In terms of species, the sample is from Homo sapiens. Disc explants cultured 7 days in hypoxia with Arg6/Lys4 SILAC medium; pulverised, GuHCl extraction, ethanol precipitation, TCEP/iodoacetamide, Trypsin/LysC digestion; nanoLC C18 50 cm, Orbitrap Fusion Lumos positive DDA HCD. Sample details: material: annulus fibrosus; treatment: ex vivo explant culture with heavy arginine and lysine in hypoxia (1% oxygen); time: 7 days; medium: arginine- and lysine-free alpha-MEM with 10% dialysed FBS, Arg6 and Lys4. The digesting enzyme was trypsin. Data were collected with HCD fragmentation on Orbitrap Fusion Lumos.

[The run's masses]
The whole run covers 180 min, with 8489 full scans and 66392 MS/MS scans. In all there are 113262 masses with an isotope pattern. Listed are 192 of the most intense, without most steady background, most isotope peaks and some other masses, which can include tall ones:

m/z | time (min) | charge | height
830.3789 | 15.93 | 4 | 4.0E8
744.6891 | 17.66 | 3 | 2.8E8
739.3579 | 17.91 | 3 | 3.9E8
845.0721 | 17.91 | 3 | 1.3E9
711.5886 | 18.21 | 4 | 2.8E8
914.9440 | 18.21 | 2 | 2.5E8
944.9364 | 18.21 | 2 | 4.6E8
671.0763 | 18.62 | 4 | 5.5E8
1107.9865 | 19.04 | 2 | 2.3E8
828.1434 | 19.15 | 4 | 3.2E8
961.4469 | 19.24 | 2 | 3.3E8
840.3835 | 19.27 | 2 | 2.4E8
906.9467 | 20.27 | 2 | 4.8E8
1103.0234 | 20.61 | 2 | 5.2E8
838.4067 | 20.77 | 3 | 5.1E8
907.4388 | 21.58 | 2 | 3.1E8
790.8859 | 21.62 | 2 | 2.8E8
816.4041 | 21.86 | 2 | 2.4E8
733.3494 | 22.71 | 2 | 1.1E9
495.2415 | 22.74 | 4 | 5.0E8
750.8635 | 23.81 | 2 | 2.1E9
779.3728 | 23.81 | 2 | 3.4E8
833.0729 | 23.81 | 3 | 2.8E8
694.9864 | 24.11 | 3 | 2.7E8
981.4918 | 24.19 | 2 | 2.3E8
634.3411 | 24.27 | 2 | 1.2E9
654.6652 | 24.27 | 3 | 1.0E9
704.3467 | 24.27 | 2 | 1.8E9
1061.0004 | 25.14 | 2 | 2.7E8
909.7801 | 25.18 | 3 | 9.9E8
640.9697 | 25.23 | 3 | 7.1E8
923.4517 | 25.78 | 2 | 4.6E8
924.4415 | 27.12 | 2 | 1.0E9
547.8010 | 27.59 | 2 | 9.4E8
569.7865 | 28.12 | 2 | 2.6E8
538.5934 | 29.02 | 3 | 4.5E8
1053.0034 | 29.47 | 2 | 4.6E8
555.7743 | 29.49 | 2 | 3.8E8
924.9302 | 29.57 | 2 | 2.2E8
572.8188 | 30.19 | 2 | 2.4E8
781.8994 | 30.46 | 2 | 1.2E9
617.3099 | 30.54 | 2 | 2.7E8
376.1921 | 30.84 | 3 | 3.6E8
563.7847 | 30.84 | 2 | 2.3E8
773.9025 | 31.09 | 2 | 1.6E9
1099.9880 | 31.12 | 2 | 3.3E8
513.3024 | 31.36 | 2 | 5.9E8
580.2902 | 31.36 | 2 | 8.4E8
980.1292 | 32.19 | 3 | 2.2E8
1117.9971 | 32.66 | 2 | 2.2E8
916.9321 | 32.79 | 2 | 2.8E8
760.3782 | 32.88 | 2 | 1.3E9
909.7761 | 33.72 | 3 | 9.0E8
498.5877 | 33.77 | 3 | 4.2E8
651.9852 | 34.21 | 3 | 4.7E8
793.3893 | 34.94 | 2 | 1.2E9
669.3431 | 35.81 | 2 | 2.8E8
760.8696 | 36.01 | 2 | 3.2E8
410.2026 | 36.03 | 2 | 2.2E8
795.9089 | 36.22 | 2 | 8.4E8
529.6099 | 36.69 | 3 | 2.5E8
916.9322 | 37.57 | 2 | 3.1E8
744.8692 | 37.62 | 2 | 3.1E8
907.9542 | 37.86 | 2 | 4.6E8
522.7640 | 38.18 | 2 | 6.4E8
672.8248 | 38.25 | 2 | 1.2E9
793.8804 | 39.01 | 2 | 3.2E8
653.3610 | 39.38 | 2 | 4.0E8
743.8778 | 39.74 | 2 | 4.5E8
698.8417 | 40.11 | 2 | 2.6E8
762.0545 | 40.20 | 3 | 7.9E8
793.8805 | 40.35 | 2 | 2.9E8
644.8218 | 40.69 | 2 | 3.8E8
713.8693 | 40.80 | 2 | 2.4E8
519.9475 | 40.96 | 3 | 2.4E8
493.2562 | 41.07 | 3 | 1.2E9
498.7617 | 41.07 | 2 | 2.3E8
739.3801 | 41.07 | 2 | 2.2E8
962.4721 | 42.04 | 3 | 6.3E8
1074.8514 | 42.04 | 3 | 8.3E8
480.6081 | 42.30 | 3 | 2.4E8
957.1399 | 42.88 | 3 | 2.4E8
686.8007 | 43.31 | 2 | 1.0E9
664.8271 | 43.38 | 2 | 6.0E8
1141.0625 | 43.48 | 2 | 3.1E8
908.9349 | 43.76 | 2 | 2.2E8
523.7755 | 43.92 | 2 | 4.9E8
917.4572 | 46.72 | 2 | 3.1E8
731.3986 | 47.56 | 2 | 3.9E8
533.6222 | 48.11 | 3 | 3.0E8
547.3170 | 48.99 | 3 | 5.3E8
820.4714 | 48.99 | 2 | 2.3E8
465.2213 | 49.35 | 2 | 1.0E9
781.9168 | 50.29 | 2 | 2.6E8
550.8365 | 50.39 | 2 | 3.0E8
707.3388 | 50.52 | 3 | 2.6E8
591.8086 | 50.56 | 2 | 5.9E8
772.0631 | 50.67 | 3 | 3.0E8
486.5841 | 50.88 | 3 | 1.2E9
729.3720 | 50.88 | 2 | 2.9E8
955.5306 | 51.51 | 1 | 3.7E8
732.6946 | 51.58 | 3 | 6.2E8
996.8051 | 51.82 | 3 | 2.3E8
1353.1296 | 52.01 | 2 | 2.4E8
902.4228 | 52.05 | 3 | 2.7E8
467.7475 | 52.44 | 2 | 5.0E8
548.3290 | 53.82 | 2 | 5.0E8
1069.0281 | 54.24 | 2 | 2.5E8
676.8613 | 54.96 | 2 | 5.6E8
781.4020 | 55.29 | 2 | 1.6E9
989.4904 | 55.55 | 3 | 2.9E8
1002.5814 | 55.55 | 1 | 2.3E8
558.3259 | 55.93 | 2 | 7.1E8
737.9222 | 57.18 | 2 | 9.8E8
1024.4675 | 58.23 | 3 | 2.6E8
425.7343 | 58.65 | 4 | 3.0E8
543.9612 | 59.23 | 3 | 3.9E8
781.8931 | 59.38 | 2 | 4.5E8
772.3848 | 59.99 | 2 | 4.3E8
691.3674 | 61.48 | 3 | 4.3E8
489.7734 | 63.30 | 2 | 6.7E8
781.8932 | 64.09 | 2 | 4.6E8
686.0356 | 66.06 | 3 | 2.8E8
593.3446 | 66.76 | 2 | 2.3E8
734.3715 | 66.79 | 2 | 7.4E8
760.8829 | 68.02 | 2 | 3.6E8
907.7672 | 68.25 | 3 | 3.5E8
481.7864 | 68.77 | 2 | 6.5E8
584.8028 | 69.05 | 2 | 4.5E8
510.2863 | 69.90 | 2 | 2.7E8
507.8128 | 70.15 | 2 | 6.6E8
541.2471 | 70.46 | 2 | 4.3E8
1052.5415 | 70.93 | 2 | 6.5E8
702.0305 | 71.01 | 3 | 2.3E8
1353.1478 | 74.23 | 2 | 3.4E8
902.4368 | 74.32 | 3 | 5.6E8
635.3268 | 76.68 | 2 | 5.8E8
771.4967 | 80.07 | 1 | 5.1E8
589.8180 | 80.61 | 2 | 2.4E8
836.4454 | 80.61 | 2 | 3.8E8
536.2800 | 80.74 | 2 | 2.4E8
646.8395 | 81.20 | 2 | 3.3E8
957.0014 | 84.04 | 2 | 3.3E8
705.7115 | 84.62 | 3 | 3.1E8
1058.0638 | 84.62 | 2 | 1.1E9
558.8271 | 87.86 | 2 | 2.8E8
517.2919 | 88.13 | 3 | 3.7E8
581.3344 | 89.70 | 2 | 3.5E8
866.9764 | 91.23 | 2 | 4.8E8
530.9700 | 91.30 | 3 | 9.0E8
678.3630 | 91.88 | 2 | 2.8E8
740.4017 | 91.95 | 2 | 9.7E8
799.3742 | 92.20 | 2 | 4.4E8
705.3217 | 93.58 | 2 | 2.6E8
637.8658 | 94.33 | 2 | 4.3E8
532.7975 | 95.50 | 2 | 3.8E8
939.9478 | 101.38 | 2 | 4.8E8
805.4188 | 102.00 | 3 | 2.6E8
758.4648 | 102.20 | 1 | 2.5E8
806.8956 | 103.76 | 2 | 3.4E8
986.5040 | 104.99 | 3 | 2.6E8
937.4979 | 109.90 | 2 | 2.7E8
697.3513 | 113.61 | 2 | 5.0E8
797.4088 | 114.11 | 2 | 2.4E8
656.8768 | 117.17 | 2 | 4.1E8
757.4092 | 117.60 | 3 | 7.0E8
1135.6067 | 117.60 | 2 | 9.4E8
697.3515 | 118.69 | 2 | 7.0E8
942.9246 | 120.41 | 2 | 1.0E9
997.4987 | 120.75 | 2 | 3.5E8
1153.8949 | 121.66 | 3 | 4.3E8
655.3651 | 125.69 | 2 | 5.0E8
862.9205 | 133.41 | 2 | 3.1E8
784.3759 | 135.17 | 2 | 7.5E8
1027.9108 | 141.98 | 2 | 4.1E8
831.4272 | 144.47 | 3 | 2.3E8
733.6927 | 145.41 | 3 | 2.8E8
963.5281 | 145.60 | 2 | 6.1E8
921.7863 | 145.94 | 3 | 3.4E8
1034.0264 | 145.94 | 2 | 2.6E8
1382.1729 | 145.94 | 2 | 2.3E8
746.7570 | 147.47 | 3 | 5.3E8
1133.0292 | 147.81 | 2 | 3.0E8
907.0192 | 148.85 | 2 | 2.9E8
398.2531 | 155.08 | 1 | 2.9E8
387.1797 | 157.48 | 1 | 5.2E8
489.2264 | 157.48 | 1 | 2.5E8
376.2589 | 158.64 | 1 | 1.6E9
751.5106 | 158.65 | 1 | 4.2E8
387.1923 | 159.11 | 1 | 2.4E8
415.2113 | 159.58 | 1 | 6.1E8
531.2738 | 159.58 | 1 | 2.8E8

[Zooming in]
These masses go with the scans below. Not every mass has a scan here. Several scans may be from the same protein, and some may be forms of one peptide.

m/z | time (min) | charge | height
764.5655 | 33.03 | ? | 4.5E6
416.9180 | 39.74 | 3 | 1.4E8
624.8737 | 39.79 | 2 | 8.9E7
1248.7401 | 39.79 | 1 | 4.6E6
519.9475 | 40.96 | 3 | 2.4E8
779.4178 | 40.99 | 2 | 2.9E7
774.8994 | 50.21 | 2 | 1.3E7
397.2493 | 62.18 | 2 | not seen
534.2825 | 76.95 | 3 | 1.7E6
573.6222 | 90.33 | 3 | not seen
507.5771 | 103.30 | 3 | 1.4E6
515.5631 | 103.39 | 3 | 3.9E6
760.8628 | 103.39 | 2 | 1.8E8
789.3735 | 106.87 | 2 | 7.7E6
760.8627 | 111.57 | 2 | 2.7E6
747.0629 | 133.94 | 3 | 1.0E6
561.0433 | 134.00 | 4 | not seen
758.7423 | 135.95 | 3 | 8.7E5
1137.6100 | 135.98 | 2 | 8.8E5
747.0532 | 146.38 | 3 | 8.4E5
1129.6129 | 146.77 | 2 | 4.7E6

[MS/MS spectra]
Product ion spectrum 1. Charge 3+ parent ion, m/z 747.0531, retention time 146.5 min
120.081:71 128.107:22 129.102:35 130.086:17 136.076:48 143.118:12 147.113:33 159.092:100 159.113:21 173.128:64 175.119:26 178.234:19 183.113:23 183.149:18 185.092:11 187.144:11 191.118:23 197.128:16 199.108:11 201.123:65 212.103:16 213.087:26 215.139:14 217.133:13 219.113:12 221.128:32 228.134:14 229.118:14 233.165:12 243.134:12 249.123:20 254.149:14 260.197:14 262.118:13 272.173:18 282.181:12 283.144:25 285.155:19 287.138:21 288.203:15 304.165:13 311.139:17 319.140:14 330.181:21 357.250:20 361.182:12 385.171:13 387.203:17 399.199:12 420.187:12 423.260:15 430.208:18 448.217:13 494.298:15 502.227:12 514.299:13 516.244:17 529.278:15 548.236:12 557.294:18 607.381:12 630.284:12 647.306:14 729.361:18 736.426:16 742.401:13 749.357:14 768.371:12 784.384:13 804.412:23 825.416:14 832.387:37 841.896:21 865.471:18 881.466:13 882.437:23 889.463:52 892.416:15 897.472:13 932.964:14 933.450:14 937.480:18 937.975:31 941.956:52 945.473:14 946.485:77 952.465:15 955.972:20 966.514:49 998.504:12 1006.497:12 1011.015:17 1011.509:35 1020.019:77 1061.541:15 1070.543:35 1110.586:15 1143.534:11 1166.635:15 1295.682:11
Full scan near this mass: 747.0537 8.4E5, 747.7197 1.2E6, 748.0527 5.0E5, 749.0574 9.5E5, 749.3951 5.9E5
Peptide: VTFNGLNQMIVIELGTNPLK plus a calcium ion in place of two protons (+37.947 Da), site not determined
Confidence: tentative, 40%
Not ruled out: something else - tentative, 60%
Protein: Decorin (DCN, P07585), if the peptide is right
Marked peaks: 147.11 -> y1; 260.20 -> y2; 357.25 -> y3; 804.41 -> y14 2+; 889.46 -> y16 2+; 946.49 -> y17 2+; 1020.02 -> y18 2+; 1070.54 -> y19 2+; 201.12 -> b2; 129.10 -> y1-H2O; 130.09 -> y1-NH3; 892.42 -> y8-NH3; 937.48 -> y17-H2O 2+; 937.98 -> y17-NH3 2+; 1011.02 -> y18-H2O 2+; 1011.51 -> y18-NH3 2+; 1061.54 -> y19-H2O 2+; 183.11 -> b2-H2O; 330.18 -> b3-H2O; 502.23 -> b5-NH3; 729.36 -> b7-NH3; 173.13 -> a2; 285.16 -> internal NGL; 319.14 -> internal FNG; 399.20 -> internal NGLN; 420.19 -> internal TFNG; 120.08 -> F immonium

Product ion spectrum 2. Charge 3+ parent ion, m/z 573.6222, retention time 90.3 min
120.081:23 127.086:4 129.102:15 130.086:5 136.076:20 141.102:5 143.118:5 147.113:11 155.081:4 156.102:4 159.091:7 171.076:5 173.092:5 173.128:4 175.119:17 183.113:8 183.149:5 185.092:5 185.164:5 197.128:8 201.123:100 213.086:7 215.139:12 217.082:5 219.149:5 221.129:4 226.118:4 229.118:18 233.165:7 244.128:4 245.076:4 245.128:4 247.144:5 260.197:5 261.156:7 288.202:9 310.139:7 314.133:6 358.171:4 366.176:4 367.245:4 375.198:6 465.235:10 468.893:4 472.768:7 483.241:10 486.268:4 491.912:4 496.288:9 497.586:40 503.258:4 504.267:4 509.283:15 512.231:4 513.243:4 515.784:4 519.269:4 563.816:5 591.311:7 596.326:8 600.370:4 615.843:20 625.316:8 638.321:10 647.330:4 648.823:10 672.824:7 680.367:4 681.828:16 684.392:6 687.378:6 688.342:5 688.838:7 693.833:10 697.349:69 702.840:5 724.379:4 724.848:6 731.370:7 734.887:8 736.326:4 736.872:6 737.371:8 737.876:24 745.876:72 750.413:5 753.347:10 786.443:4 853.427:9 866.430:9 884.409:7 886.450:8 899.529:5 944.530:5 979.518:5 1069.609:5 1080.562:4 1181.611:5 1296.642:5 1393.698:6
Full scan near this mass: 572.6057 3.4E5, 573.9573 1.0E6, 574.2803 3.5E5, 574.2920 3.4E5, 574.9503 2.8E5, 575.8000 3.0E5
Peptide: DLPPDTTLLDLQNNK + a sodium ion in place of a proton (+21.982 Da) (site open)
Confidence: good, 90%
Protein: Decorin (DCN, P07585)
Marked peaks: 147.11 -> y1; 261.16 -> y2; 375.20 -> y3; 503.26 -> y4; 753.35 -> y6; 866.43 -> y7; 979.52 -> y8; 1080.56 -> y9; 1181.61 -> y10; 591.31 -> y10 2+; 1296.64 -> y11; 648.82 -> y11 2+; 1393.70 -> y12; 697.35 -> y12 2+; 465.24 -> y12 3+; 745.88 -> y13 2+; 497.59 -> y13 3+; 229.12 -> b2; 853.43 -> b8; 129.10 -> y1-H2O; 130.09 -> y1-NH3; 244.13 -> y2-NH3; 358.17 -> y3-NH3; 736.33 -> y6-NH3; 688.34 -> y12-H2O 2+; 688.84 -> y12-NH3 2+; 736.87 -> y13-H2O 2+; 737.37 -> y13-NH3 2+; 201.12 -> a2; 185.09 -> internal PD-CO; 197.13 -> internal TL-H2O; 213.09 -> internal PD; 215.14 -> internal TL; 217.08 -> internal DT; 310.14 -> internal PPD; 314.13 -> internal PDT; 512.23 -> internal PPDTT; 625.32 -> internal PPDTTL

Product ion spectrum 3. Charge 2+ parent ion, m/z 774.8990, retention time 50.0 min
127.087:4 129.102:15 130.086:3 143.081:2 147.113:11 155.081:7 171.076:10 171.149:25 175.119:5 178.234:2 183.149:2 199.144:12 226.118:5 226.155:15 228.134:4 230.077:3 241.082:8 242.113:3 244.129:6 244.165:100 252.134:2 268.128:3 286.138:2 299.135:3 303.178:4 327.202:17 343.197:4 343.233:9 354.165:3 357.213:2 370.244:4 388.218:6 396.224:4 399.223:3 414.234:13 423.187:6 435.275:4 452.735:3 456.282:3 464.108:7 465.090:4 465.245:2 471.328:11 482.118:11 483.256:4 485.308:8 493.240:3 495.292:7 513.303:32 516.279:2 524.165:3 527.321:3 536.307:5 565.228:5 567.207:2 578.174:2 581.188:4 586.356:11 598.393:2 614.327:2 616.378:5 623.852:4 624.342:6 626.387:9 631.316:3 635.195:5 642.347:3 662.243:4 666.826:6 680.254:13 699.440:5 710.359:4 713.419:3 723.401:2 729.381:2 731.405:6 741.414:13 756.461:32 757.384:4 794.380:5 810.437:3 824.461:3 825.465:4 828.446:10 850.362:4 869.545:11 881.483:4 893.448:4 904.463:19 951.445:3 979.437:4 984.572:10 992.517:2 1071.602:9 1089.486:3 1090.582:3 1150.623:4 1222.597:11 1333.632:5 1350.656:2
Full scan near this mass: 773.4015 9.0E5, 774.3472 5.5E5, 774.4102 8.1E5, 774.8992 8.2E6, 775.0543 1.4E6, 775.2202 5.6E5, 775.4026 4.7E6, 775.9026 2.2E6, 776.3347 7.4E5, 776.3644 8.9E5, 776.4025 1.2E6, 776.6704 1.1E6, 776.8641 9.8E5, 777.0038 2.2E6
Peptide: VVQC[Trioxidation]SDLGLDKVPK
Confidence: good, 90%
Protein: Decorin (DCN, P07585)
Marked peaks: 147.11 -> y1; 244.17 -> y2; 343.23 -> y3; 471.33 -> y4; 586.36 -> y5; 699.44 -> y6; 756.46 -> y7; 869.55 -> y8; 435.28 -> y8 2+; 984.57 -> y9; 1071.60 -> y10; 536.31 -> y10 2+; 1222.60 -> y11; 1350.66 -> y12; 199.14 -> b2; 327.20 -> b3; 565.23 -> b5; 680.25 -> b6; 850.36 -> b8; 129.10 -> y1-H2O; 130.09 -> y1-NH3; 226.16 -> y2-H2O; 1333.63 -> y12-NH3; 666.83 -> y12-H2O 2+; 662.24 -> b6-H2O; 171.15 -> a2; 228.13 -> internal VQ; 244.13 -> internal DK; 286.14 -> internal DLG; 343.20 -> internal DKV; 357.21 -> internal LDK; 399.22 -> internal DLGL; 414.23 -> internal GLDK; 456.28 -> internal LDKV; 482.12 -> internal QC[Trioxidation]SD

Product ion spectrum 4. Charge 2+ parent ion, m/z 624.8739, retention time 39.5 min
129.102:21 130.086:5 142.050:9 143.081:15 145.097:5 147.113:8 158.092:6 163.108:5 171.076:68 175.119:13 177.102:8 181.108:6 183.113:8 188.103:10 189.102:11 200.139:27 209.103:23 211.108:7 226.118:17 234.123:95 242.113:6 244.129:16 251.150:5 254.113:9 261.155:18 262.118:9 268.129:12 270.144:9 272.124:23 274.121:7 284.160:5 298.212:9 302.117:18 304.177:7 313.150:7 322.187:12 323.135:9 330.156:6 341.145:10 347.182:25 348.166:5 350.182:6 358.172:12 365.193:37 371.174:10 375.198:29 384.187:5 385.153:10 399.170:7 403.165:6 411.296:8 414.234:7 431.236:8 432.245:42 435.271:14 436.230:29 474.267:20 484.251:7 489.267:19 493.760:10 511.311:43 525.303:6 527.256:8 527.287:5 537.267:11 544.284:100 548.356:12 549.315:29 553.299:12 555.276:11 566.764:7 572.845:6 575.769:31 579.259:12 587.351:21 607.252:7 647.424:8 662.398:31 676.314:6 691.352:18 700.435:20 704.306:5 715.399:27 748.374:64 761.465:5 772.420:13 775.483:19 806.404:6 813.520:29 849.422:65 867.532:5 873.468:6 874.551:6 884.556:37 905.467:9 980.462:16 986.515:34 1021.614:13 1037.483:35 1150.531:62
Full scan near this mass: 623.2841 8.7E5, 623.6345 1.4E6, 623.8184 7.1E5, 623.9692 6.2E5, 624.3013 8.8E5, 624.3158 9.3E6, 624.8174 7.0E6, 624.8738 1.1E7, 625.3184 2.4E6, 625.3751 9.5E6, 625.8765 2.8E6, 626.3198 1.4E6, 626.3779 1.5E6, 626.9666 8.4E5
Peptide: NLHALILVNNK
Confidence: firm, 99%
Protein: Decorin (DCN, P07585)
Marked peaks: 147.11 -> y1; 261.16 -> y2; 375.20 -> y3; 474.27 -> y4; 587.35 -> y5; 700.44 -> y6; 813.52 -> y7; 884.56 -> y8; 1021.61 -> y9; 511.31 -> y9 2+; 365.19 -> b3; 436.23 -> b4; 549.32 -> b5; 662.40 -> b6; 775.48 -> b7; 874.55 -> b8; 129.10 -> y1-H2O; 130.09 -> y1-NH3; 244.13 -> y2-NH3; 358.17 -> y3-NH3; 867.53 -> y8-NH3; 211.11 -> b2-NH3; 347.18 -> b3-H2O; 348.17 -> b3-NH3; 200.14 -> a2; 298.21 -> internal ALI; 322.19 -> internal LHA; 411.30 -> internal ALIL; 435.27 -> internal LHAL

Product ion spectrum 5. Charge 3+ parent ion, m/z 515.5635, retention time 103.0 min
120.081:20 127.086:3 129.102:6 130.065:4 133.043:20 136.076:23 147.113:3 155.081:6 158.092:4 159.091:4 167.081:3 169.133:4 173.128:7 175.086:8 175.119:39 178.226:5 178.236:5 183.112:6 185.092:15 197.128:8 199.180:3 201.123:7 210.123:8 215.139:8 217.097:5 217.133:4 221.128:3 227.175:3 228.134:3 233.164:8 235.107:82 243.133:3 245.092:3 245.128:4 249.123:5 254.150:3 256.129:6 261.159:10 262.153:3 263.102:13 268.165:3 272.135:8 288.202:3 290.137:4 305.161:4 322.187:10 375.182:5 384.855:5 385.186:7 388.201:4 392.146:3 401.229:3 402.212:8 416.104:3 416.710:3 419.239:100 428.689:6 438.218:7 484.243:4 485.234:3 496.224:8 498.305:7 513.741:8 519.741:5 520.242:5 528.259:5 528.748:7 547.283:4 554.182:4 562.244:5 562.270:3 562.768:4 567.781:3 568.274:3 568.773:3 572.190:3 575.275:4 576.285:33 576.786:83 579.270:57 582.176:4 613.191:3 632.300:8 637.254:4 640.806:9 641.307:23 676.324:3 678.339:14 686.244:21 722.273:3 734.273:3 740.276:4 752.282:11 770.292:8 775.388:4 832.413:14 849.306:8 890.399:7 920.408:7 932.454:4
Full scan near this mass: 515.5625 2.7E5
Peptide: unknown

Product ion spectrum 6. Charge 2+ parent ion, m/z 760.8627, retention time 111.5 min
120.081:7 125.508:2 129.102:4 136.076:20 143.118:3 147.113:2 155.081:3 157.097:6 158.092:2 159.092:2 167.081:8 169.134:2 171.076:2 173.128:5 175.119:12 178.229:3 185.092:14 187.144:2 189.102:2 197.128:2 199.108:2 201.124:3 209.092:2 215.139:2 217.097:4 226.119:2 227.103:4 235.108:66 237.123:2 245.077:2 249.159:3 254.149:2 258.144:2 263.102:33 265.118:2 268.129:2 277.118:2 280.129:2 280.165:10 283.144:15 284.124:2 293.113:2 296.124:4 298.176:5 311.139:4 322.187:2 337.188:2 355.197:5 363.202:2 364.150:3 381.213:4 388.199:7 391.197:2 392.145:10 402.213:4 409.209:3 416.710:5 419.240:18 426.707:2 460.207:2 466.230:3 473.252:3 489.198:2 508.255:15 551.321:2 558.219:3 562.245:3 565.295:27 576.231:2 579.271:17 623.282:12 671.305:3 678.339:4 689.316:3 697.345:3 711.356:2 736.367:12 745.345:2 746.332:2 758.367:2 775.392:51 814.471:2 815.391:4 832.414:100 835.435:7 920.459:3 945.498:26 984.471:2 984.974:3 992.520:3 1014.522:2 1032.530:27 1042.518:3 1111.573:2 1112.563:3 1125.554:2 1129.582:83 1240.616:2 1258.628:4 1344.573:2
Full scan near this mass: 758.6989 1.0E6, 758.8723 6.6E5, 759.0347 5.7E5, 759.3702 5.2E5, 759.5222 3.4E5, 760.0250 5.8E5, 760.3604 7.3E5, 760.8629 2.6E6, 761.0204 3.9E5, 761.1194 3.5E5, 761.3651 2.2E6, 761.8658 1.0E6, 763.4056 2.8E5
Peptide: DFEPSLGPVC[Carbamidomethyl]PFR
Confidence: firm, 99%
Protein: Decorin (DCN, P07585)
Marked peaks: 175.12 -> y1; 322.19 -> y2; 419.24 -> y3; 579.27 -> y4; 678.34 -> y5; 775.39 -> y6; 388.20 -> y6 2+; 832.41 -> y7; 416.71 -> y7 2+; 945.50 -> y8; 473.25 -> y8 2+; 1032.53 -> y9; 1129.58 -> y10; 565.30 -> y10 2+; 1258.63 -> y11; 263.10 -> b2; 392.15 -> b3; 489.20 -> b4; 576.23 -> b5; 689.32 -> b6; 746.33 -> b7; 158.09 -> y1-NH3; 402.21 -> y3-NH3; 562.25 -> y4-NH3; 758.37 -> y6-NH3; 815.39 -> y7-NH3; 1014.52 -> y9-H2O; 508.26 -> y9-NH3 2+; 1111.57 -> y10-H2O; 1112.56 -> y10-NH3; 1240.62 -> y11-H2O; 558.22 -> b5-H2O; 671.31 -> b6-H2O; 235.11 -> a2; 364.15 -> a3; 155.08 -> internal GP; 157.10 -> internal PS-CO; 167.08 -> internal PS-H2O; 169.13 -> internal PV-CO; 173.13 -> internal SL-CO; 185.09 -> internal PS; 197.13 -> internal PV; 199.11 -> internal EP-CO; 201.12 -> internal SL; 209.09 -> internal EP-H2O; 227.10 -> internal EP; 254.15 -> internal GPV; 258.14 -> internal SLG; 277.12 -> internal FE; 280.17 -> internal PSL-H2O; 298.18 -> internal PSL; 355.20 -> internal PSLG; 551.32 -> internal PSLGPV; 120.08 -> F immonium

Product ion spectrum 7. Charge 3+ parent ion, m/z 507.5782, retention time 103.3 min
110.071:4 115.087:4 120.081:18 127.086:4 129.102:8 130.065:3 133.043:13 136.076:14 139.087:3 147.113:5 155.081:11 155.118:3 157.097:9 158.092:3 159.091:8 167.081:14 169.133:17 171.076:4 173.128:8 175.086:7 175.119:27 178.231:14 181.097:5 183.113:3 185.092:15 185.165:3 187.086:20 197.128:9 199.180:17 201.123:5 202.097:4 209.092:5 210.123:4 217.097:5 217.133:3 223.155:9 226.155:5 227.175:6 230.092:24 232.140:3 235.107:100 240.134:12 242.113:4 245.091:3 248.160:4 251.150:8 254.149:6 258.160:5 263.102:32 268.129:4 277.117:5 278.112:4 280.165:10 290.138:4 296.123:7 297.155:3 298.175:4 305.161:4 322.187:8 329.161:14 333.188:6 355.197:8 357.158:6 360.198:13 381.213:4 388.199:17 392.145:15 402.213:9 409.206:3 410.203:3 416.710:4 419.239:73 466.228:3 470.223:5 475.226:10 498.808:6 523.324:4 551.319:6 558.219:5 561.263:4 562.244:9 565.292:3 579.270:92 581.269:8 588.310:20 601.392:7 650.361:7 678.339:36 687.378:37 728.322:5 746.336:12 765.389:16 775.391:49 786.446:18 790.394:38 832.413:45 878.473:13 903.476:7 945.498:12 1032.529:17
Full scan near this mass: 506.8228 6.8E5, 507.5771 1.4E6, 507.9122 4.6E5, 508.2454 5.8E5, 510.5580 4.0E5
The same neutral mass as scan 6, in a different charge state, but 8 min earlier. Recurring here: that scan's y5, y6, y6 2+, y7, y7 2+, y8, y9 and y10 2+.
Peptide: DFEPSLGPVC[Carbamidomethyl]PFR
Confidence: firm, 99%
Protein: Decorin (DCN, P07585)
Marked peaks: 175.12 -> y1; 322.19 -> y2; 419.24 -> y3; 210.12 -> y3 2+; 579.27 -> y4; 290.14 -> y4 2+; 678.34 -> y5; 775.39 -> y6; 388.20 -> y6 2+; 832.41 -> y7; 416.71 -> y7 2+; 945.50 -> y8; 1032.53 -> y9; 565.29 -> y10 2+; 263.10 -> b2; 392.15 -> b3; 746.34 -> b7; 158.09 -> y1-NH3; 305.16 -> y2-NH3; 402.21 -> y3-NH3; 561.26 -> y4-H2O; 562.24 -> y4-NH3; 245.09 -> b2-H2O; 558.22 -> b5-H2O; 728.32 -> b7-H2O; 235.11 -> a2; 127.09 -> internal GP-CO; 155.08 -> internal GP; 157.10 -> internal PS-CO; 167.08 -> internal PS-H2O; 169.13 -> internal PV-CO; 173.13 -> internal SL-CO; 183.11 -> internal SL-H2O; 185.09 -> internal PS; 197.13 -> internal PV; 201.12 -> internal SL; 254.15 -> internal GPV; 277.12 -> internal FE; 280.17 -> internal PSL-H2O; 298.18 -> internal PSL; 355.20 -> internal PSLG; 357.16 -> internal PVC[Carbamidomethyl]; 551.32 -> internal PSLGPV; 120.08 -> F immonium; 133.04 -> C(cam) immonium

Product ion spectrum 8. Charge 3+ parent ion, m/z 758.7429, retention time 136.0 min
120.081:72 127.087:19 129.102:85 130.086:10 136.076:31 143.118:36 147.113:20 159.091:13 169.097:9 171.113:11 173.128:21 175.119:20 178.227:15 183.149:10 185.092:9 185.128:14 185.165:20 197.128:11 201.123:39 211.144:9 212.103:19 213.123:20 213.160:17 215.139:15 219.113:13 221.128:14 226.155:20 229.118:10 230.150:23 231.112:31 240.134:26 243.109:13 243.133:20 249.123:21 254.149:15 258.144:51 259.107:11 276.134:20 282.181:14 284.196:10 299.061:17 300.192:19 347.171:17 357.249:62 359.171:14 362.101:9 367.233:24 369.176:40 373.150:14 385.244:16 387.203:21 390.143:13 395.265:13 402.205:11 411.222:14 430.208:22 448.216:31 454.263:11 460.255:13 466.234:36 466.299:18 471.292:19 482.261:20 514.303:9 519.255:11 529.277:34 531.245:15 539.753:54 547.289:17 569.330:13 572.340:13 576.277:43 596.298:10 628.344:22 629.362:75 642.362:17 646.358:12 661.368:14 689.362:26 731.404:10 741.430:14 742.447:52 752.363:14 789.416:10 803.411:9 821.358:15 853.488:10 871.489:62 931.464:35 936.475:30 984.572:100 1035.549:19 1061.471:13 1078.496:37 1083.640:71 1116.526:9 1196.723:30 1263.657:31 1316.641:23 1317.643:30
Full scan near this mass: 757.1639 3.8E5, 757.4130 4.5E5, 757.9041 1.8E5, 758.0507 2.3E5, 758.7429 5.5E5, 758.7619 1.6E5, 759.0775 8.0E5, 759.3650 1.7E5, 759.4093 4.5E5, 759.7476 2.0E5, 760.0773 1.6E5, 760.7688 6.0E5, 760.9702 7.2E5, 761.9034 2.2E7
Peptide: [Carbamidomethyl]-VTFNGLNQM[Oxidation]IVIELGTNPLK
Confidence: tentative, 40%
Not ruled out: something else - tentative, 60%
Protein: Decorin (DCN, P07585), if the peptide is right
Marked peaks: 147.11 -> y1; 357.25 -> y3; 471.29 -> y4; 572.34 -> y5; 629.36 -> y6; 742.45 -> y7; 871.49 -> y8; 984.57 -> y9; 1083.64 -> y10; 1196.72 -> y11; 258.14 -> b2; 519.26 -> b4; 576.28 -> b5; 689.36 -> b6; 803.41 -> b7; 931.46 -> b8; 1078.50 -> b9; 130.09 -> y1-NH3; 454.26 -> y4-NH3; 240.13 -> b2-H2O; 387.20 -> b3-H2O; 1061.47 -> b9-NH3; 129.10 -> a1; 230.15 -> a2; 661.37 -> a6; 143.12 -> internal GL-CO; 171.11 -> internal GL; 183.15 -> internal PL-CO; 185.17 -> internal IV-CO; 211.14 -> internal PL; 212.10 -> internal NP; 213.16 -> internal IV; 215.14 -> internal IE-CO; 221.13 -> internal TF-CO; 231.11 -> internal TF-H2O; 243.11 -> internal NQ; 243.13 -> internal IE; 249.12 -> internal TF; 390.14 -> internal NQM[Oxidation]; 120.08 -> F immonium

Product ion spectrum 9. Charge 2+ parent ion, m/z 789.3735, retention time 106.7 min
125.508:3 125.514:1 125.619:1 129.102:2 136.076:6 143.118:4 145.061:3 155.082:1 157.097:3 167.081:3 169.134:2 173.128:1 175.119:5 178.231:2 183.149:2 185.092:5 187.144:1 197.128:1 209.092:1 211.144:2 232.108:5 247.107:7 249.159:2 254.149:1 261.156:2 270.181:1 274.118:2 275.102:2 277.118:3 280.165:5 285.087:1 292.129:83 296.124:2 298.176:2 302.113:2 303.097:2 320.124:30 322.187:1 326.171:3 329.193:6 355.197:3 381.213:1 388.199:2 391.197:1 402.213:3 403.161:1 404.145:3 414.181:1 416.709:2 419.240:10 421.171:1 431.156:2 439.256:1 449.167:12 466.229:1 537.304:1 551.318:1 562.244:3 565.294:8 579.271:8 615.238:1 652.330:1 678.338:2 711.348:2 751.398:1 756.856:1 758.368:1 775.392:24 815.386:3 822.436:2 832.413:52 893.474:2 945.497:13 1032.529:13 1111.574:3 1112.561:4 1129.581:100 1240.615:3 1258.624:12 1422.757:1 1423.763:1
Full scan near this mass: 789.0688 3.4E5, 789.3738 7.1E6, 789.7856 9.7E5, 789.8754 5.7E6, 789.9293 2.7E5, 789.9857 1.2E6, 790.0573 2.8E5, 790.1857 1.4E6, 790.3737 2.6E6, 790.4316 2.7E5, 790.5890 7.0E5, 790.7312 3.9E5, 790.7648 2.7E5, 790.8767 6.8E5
Relative to scan 7, the neutral mass is about 57.02 Da heavier. Recurring here: that scan's y5, y6, y6 2+, y7, y7 2+, y8, y9 and y10 2+. Moved by the same mass: scan 7's b2 to 320.12, b3 to 449.17.
Peptide: [Carbamidomethyl]-DFEPSLGPVC[Carbamidomethyl]PFR
Confidence: fair, 65%
Not ruled out: D[Carbamidomethyl]FEPSLGPVC[Carbamidomethyl]PFR - speculative, 5%; something else - speculative, 30%
The site of the modification is ambiguous.
Protein: Decorin (DCN, P07585), if the peptide is right
Marked peaks, assuming the first: 175.12 -> y1; 322.19 -> y2; 419.24 -> y3; 579.27 -> y4; 678.34 -> y5; 775.39 -> y6; 388.20 -> y6 2+; 832.41 -> y7; 416.71 -> y7 2+; 945.50 -> y8; 1032.53 -> y9; 1129.58 -> y10; 565.29 -> y10 2+; 1258.62 -> y11; 320.12 -> b2; 449.17 -> b3; 402.21 -> y3-NH3; 562.24 -> y4-NH3; 758.37 -> y6-NH3; 815.39 -> y7-NH3; 1111.57 -> y10-H2O; 1112.56 -> y10-NH3; 1240.62 -> y11-H2O; 302.11 -> b2-H2O; 431.16 -> b3-H2O; 615.24 -> b5-H2O; 145.06 -> a1; 292.13 -> a2; 421.17 -> a3; 155.08 -> internal GP; 157.10 -> internal PS-CO; 167.08 -> internal PS-H2O; 169.13 -> internal PV-CO; 185.09 -> internal PS; 197.13 -> internal PV; 254.15 -> internal GPV; 277.12 -> internal FE; 280.17 -> internal PSL-H2O; 298.18 -> internal PSL; 355.20 -> internal PSLG; 414.18 -> internal GPVC[Carbamidomethyl]; 551.32 -> internal PSLGPV

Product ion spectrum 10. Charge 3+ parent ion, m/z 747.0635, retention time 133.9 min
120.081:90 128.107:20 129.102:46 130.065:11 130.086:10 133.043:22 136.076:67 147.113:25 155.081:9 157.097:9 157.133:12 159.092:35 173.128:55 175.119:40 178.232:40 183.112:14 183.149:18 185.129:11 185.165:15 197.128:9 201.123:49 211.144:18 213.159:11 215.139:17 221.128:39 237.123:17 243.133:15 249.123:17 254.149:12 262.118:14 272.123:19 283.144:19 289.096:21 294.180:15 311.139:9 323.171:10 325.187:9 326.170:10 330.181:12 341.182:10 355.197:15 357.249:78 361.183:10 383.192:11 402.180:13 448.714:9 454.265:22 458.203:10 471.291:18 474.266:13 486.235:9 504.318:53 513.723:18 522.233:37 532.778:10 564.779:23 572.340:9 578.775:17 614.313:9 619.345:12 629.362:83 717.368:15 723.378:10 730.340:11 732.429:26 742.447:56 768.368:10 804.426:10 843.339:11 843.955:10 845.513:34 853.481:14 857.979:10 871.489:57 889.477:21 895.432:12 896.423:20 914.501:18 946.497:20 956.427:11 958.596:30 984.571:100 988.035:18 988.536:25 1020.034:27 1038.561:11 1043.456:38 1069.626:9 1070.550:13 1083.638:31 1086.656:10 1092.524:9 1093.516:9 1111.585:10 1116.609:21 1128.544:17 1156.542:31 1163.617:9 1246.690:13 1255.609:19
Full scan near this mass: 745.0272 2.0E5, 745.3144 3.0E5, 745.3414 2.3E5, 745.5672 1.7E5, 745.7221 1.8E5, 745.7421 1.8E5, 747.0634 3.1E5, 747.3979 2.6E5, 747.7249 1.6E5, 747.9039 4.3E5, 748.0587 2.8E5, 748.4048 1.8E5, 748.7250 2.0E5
Peptide: unidentified

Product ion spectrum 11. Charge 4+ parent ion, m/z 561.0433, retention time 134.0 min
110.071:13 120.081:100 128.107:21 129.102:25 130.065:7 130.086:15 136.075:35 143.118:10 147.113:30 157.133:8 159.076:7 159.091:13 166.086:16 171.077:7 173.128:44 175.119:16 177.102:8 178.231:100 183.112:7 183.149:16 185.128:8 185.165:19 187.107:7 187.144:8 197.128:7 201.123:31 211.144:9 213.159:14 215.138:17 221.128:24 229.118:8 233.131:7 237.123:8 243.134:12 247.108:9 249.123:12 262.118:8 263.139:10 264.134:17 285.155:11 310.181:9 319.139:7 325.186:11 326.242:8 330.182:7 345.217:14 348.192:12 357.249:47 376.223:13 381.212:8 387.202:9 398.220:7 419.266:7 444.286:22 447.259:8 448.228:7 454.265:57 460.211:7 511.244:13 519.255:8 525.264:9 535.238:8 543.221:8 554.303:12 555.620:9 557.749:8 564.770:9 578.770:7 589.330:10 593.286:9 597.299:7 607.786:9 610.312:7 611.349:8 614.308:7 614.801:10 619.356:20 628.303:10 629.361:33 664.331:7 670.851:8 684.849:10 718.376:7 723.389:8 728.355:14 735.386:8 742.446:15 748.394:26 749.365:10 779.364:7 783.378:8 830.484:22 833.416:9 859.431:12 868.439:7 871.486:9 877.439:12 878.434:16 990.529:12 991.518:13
Peptide: VTFNGLNQM[Oxidation]IVIELGTNPLK with an aluminium ion in place of three protons (+23.958 Da) (unlocalised)
Confidence: good, 90%
Protein: Decorin (DCN, P07585)
Marked peaks: 147.11 -> y1; 357.25 -> y3; 629.36 -> y6; 742.45 -> y7; 448.23 -> y8 2+; 554.30 -> y10 2+; 748.39 -> y13 2+; 201.12 -> b2; 348.19 -> b3; 519.26 -> b5; 129.10 -> y1-H2O; 130.09 -> y1-NH3; 454.27 -> y4-NH3; 611.35 -> y6-H2O; 877.44 -> y8-H2O; 183.11 -> b2-H2O; 330.18 -> b3-H2O; 173.13 -> a2; 285.16 -> internal NGL; 319.14 -> internal FNG; 325.19 -> internal NPL; 326.24 -> internal IVI; 120.08 -> F immonium

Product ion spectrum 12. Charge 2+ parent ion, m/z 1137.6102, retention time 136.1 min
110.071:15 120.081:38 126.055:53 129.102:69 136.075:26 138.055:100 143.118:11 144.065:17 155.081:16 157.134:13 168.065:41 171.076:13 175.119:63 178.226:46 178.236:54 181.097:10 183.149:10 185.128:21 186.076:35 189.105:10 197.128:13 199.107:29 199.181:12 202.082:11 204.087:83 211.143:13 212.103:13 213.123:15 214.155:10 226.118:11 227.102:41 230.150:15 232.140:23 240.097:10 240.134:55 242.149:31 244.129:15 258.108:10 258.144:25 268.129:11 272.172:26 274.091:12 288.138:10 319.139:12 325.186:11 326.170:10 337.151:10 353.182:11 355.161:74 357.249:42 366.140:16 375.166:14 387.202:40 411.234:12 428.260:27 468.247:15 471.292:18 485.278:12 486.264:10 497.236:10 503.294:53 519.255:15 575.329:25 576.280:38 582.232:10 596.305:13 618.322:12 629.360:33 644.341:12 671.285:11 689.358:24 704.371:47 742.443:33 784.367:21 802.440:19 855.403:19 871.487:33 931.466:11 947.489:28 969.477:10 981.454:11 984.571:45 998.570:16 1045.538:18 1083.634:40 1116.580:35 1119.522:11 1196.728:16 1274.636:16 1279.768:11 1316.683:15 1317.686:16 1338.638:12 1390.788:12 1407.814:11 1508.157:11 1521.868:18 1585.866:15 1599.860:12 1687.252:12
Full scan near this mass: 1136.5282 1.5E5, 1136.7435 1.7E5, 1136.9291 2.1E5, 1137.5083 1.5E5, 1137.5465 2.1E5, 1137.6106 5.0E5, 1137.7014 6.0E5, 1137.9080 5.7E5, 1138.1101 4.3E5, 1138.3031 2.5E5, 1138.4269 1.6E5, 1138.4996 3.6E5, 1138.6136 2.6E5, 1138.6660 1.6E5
Compared with scan 11, the neutral mass is about 33.06 Da heavier. Recurring here: scan 11's y3, y6 and y7.
Peptide: [Carbamidomethyl]-VTFNGLNQM[Oxidation]IVIELGTNPLK
Confidence: fair, 75%
Not ruled out: something else - speculative, 25%
Protein: Decorin (DCN, P07585), if the peptide is right
Marked peaks: 357.25 -> y3; 471.29 -> y4; 629.36 -> y6; 742.44 -> y7; 871.49 -> y8; 984.57 -> y9; 1083.63 -> y10; 1196.73 -> y11; 1585.87 -> y14; 258.14 -> b2; 519.26 -> b4; 576.28 -> b5; 689.36 -> b6; 931.47 -> b8; 1279.77 -> y12-CH4SO; 1407.81 -> y13-CH4SO; 1521.87 -> y14-CH4SO; 240.13 -> b2-H2O; 387.20 -> b3-H2O; 129.10 -> a1; 230.15 -> a2; 319.14 -> internal FNG; 325.19 -> internal NPL; 120.08 -> F immonium

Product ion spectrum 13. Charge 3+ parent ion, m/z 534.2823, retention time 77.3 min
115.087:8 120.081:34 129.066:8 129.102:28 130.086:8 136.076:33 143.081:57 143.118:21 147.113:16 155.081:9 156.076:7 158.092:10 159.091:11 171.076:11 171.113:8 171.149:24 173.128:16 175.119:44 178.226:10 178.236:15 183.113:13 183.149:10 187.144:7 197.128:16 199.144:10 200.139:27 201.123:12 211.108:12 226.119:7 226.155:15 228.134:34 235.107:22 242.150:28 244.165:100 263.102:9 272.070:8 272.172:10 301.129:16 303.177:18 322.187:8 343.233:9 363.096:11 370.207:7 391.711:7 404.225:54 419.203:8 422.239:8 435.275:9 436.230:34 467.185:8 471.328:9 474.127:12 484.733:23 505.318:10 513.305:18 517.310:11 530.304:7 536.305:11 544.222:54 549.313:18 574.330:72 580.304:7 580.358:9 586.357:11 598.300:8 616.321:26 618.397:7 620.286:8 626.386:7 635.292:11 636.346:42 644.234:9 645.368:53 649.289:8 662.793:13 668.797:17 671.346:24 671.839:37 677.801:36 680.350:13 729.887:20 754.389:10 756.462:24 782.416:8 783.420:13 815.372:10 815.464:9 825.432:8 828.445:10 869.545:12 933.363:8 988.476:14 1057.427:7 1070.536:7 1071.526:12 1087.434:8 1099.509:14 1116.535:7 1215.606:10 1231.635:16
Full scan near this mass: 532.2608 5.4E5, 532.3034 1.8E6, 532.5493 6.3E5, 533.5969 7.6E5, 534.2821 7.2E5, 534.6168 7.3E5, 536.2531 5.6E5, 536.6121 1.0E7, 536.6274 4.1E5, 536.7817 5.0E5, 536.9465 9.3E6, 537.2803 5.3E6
Against scan 3, this peptide measures about 52.04 Da heavier. Shared peaks include scan 3's y2, y3, y4, y5, y7, y8, y8 2+ and y10 2+.
Peptide: [Carbamyl]-VVQC[Carbamidomethyl]SDLGLDKVPK
Confidence: good, 90%
Protein: Decorin (DCN, P07585)
Marked peaks: 147.11 -> y1; 244.17 -> y2; 343.23 -> y3; 471.33 -> y4; 586.36 -> y5; 756.46 -> y7; 869.55 -> y8; 435.28 -> y8 2+; 536.31 -> y10 2+; 1231.64 -> y11; 616.32 -> y11 2+; 680.35 -> y12 2+; 729.89 -> y13 2+; 143.08 -> b1; 242.15 -> b2; 370.21 -> b3; 129.10 -> y1-H2O; 130.09 -> y1-NH3; 226.16 -> y2-H2O; 671.35 -> y12-H2O 2+; 671.84 -> y12-NH3 2+; 115.09 -> a1; 363.10 -> internal C[Carbamidomethyl]SD

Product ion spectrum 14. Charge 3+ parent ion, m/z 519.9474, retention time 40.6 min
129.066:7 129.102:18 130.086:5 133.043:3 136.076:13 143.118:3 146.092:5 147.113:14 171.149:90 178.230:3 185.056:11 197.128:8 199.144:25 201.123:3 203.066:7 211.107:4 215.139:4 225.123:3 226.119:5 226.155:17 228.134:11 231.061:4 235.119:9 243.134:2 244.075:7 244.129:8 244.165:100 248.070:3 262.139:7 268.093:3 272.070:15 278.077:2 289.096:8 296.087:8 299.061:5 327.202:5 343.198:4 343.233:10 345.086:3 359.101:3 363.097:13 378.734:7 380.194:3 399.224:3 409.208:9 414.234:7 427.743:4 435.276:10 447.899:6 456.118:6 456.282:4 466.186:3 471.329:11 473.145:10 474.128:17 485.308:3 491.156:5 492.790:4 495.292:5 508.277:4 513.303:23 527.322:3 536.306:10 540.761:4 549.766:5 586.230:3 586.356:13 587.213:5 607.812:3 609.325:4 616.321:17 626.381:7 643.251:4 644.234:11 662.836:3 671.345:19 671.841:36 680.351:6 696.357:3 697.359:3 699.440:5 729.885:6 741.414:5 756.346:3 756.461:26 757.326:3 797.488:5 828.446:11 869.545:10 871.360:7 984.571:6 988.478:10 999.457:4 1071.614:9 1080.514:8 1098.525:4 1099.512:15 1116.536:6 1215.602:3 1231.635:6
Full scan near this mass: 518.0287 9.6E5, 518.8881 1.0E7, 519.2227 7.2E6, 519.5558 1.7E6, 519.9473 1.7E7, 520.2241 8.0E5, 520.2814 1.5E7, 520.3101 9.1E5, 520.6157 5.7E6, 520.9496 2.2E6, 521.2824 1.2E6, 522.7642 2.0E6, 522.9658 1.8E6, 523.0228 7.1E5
Relative to scan 3, the neutral mass is about 9.04 Da heavier. Recurring here: scan 3's y5, y6, y7, y8, y8 2+, y9, y10 and y10 2+. Moved by the same mass: that scan's y11 to 1231.64.
Peptide: VVQC[Carbamidomethyl]SDLGLDKVPK
Confidence: firm, 99%
Protein: Decorin (DCN, P07585)
Marked peaks: 147.11 -> y1; 244.17 -> y2; 343.23 -> y3; 471.33 -> y4; 586.36 -> y5; 699.44 -> y6; 756.46 -> y7; 378.73 -> y7 2+; 869.55 -> y8; 435.28 -> y8 2+; 984.57 -> y9; 492.79 -> y9 2+; 1071.61 -> y10; 536.31 -> y10 2+; 1231.64 -> y11; 616.32 -> y11 2+; 680.35 -> y12 2+; 729.89 -> y13 2+; 199.14 -> b2; 327.20 -> b3; 1215.60 -> b11; 129.10 -> y1-H2O; 130.09 -> y1-NH3; 226.16 -> y2-H2O; 607.81 -> y11-NH3 2+; 671.35 -> y12-H2O 2+; 671.84 -> y12-NH3 2+; 697.36 -> b13-H2O 2+; 171.15 -> a2; 185.06 -> internal SD-H2O; 197.13 -> internal VP; 203.07 -> internal SD; 228.13 -> internal VQ; 244.13 -> internal DK; 248.07 -> internal C[Carbamidomethyl]S; 289.10 -> internal QC[Carbamidomethyl]; 343.20 -> internal DKV; 345.09 -> internal C[Carbamidomethyl]SD-H2O; 363.10 -> internal C[Carbamidomethyl]SD; 399.22 -> internal DLGL; 414.23 -> internal GLDK; 456.28 -> internal LDKV; 491.16 -> internal QC[Carbamidomethyl]SD; 133.04 -> C(cam) immonium
Apparently also in the isolation window: DDPHAC[Carbamidomethyl]YSTVFDK [z=3] - 231.06 -> b2; 262.14 -> y2; 409.21 -> y3; 508.28 -> y4; 609.33 -> y5; 696.36 -> y6

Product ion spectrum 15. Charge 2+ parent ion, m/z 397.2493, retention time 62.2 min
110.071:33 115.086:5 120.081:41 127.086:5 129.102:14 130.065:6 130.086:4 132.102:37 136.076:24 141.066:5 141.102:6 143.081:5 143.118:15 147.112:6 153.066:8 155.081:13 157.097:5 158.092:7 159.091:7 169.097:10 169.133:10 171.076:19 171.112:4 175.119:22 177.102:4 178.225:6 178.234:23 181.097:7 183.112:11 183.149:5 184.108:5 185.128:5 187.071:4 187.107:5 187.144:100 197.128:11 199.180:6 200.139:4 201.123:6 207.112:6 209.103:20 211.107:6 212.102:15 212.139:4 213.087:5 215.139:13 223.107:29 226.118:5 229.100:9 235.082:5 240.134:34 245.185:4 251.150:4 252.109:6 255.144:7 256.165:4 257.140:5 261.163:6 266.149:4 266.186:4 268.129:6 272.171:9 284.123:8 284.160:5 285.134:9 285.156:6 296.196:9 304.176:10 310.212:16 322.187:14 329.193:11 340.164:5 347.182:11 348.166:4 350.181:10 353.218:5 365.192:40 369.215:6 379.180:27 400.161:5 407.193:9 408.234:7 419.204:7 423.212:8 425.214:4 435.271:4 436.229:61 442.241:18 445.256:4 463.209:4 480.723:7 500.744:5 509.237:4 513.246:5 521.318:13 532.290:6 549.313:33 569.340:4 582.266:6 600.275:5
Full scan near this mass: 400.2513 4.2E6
Compared with scan 4, this peptide measures about 455.25 Da lighter. Shared peaks include that scan's b3, b4 and b5. Shifted by that mass: scan 4's y5 to 132.10 (y1 here), y6 to 245.19 (y2 here).
Peptide: NLHALIL
Confidence: good, 85%
Not ruled out: something else - speculative, 15%
Protein: Decorin (DCN, P07585)
Marked peaks: 132.10 -> y1; 245.19 -> y2; 365.19 -> b3; 436.23 -> b4; 549.31 -> b5; 211.11 -> b2-NH3; 347.18 -> b3-H2O; 348.17 -> b3-NH3; 419.20 -> b4-NH3; 532.29 -> b5-NH3; 200.14 -> a2; 408.23 -> a4; 521.32 -> a5; 322.19 -> internal LHA; 435.27 -> internal LHAL; 110.07 -> H immonium

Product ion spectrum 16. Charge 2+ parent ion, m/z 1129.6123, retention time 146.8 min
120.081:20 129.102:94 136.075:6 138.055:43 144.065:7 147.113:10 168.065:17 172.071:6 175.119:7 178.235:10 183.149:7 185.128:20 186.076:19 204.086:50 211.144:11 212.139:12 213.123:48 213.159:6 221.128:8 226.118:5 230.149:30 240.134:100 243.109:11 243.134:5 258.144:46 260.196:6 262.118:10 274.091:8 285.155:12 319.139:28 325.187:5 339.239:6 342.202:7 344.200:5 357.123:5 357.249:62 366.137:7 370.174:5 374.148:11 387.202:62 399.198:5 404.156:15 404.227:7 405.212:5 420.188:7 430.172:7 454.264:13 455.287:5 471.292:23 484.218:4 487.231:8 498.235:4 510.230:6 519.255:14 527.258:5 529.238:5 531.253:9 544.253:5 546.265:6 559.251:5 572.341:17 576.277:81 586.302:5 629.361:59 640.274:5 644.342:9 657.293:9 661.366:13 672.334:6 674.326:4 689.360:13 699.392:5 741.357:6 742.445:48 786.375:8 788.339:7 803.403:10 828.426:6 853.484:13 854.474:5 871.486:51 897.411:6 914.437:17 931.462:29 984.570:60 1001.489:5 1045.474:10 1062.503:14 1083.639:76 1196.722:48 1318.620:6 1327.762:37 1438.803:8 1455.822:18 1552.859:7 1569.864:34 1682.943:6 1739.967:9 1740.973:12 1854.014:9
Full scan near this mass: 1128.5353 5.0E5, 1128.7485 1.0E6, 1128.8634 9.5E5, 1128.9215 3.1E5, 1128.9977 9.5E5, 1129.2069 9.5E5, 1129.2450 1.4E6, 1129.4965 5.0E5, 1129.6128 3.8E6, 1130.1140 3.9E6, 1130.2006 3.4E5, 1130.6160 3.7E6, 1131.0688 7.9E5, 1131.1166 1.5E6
Peptide: [Carbamidomethyl]-VTFNGLNQMIVIELGTNPLK
Confidence: speculative, 35%
Not ruled out: something else - fair, 65%
Protein: Decorin (DCN, P07585), if the peptide is right
Marked peaks: 147.11 -> y1; 260.20 -> y2; 357.25 -> y3; 471.29 -> y4; 572.34 -> y5; 629.36 -> y6; 742.45 -> y7; 871.49 -> y8; 984.57 -> y9; 1083.64 -> y10; 1196.72 -> y11; 1327.76 -> y12; 1455.82 -> y13; 1569.86 -> y14; 1682.94 -> y15; 1739.97 -> y16; 1854.01 -> y17; 258.14 -> b2; 405.21 -> b3; 519.26 -> b4; 576.28 -> b5; 689.36 -> b6; 803.40 -> b7; 931.46 -> b8; 1062.50 -> b9; 339.24 -> y3-H2O; 454.26 -> y4-NH3; 853.48 -> y8-H2O; 1438.80 -> y13-NH3; 240.13 -> b2-H2O; 387.20 -> b3-H2O; 559.25 -> b5-NH3; 672.33 -> b6-NH3; 786.38 -> b7-NH3; 914.44 -> b8-NH3; 1045.47 -> b9-NH3; 129.10 -> a1; 230.15 -> a2; 661.37 -> a6; 172.07 -> internal NG; 183.15 -> internal PL-CO; 211.14 -> internal PL; 213.16 -> internal IV; 243.11 -> internal NQ; 243.13 -> internal IE; 262.12 -> internal FN; 285.16 -> internal NGL; 319.14 -> internal FNG; 325.19 -> internal NPL; 342.20 -> internal VIE; 344.20 -> internal MIV; 370.17 -> internal GTNP; 374.15 -> internal NQM; 399.20 -> internal NGLN; 420.19 -> internal TFNG; 455.29 -> internal IVIE; 487.23 -> internal LNQM; 120.08 -> F immonium; 1740.97 -> y16 13C

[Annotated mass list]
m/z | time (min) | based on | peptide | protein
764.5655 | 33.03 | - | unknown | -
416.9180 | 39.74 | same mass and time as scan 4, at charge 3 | NLHALILVNNK | DCN
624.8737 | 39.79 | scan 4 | NLHALILVNNK | DCN
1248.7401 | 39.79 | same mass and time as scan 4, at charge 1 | NLHALILVNNK | DCN
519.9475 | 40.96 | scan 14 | VVQC[Carbamidomethyl]SDLGLDKVPK | DCN
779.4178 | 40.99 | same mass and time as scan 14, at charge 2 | VVQC[Carbamidomethyl]SDLGLDKVPK | DCN
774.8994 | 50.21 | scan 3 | VVQC[Trioxidation]SDLGLDKVPK | DCN
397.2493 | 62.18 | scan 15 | NLHALIL | DCN
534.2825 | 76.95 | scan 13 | [Carbamyl]-VVQC[Carbamidomethyl]SDLGLDKVPK | DCN
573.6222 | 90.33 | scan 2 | DLPPDTTLLDLQNNK, carrying a sodium ion in place of a proton (+21.982 Da) at an undetermined site | DCN
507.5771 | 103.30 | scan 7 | DFEPSLGPVC[Carbamidomethyl]PFR | DCN
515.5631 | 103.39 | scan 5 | unknown | -
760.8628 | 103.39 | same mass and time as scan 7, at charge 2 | DFEPSLGPVC[Carbamidomethyl]PFR | DCN
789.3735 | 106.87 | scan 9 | [Carbamidomethyl]-DFEPSLGPVC[Carbamidomethyl]PFR (uncertain) | DCN, if the peptide is right
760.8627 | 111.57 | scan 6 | DFEPSLGPVC[Carbamidomethyl]PFR | DCN
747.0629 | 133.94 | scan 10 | unknown | -
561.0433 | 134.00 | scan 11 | VTFNGLNQM[Oxidation]IVIELGTNPLK plus an aluminium ion in place of three protons (+23.958 Da), site not determined | DCN
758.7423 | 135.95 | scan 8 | [Carbamidomethyl]-VTFNGLNQM[Oxidation]IVIELGTNPLK (only a guess) | DCN, if the peptide is right
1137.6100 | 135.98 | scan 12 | [Carbamidomethyl]-VTFNGLNQM[Oxidation]IVIELGTNPLK (uncertain) | DCN, if the peptide is right
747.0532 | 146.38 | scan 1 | VTFNGLNQMIVIELGTNPLK + a calcium ion in place of two protons (+37.947 Da) (site open) (only a guess) | DCN, if the peptide is right
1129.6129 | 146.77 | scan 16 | [Carbamidomethyl]-VTFNGLNQMIVIELGTNPLK (only a guess) | DCN, if the peptide is right

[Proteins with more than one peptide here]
- Scans 2, 3, 4, 6, 7, 11, 13, 14 and 15: 6 peptides of Decorin (DCN, P07585). These scans cover residues 45-57, 64-92, 106-116 and 168-187 of its 359 residues. Scans 1, 8, 9, 12 and 16 may belong here too.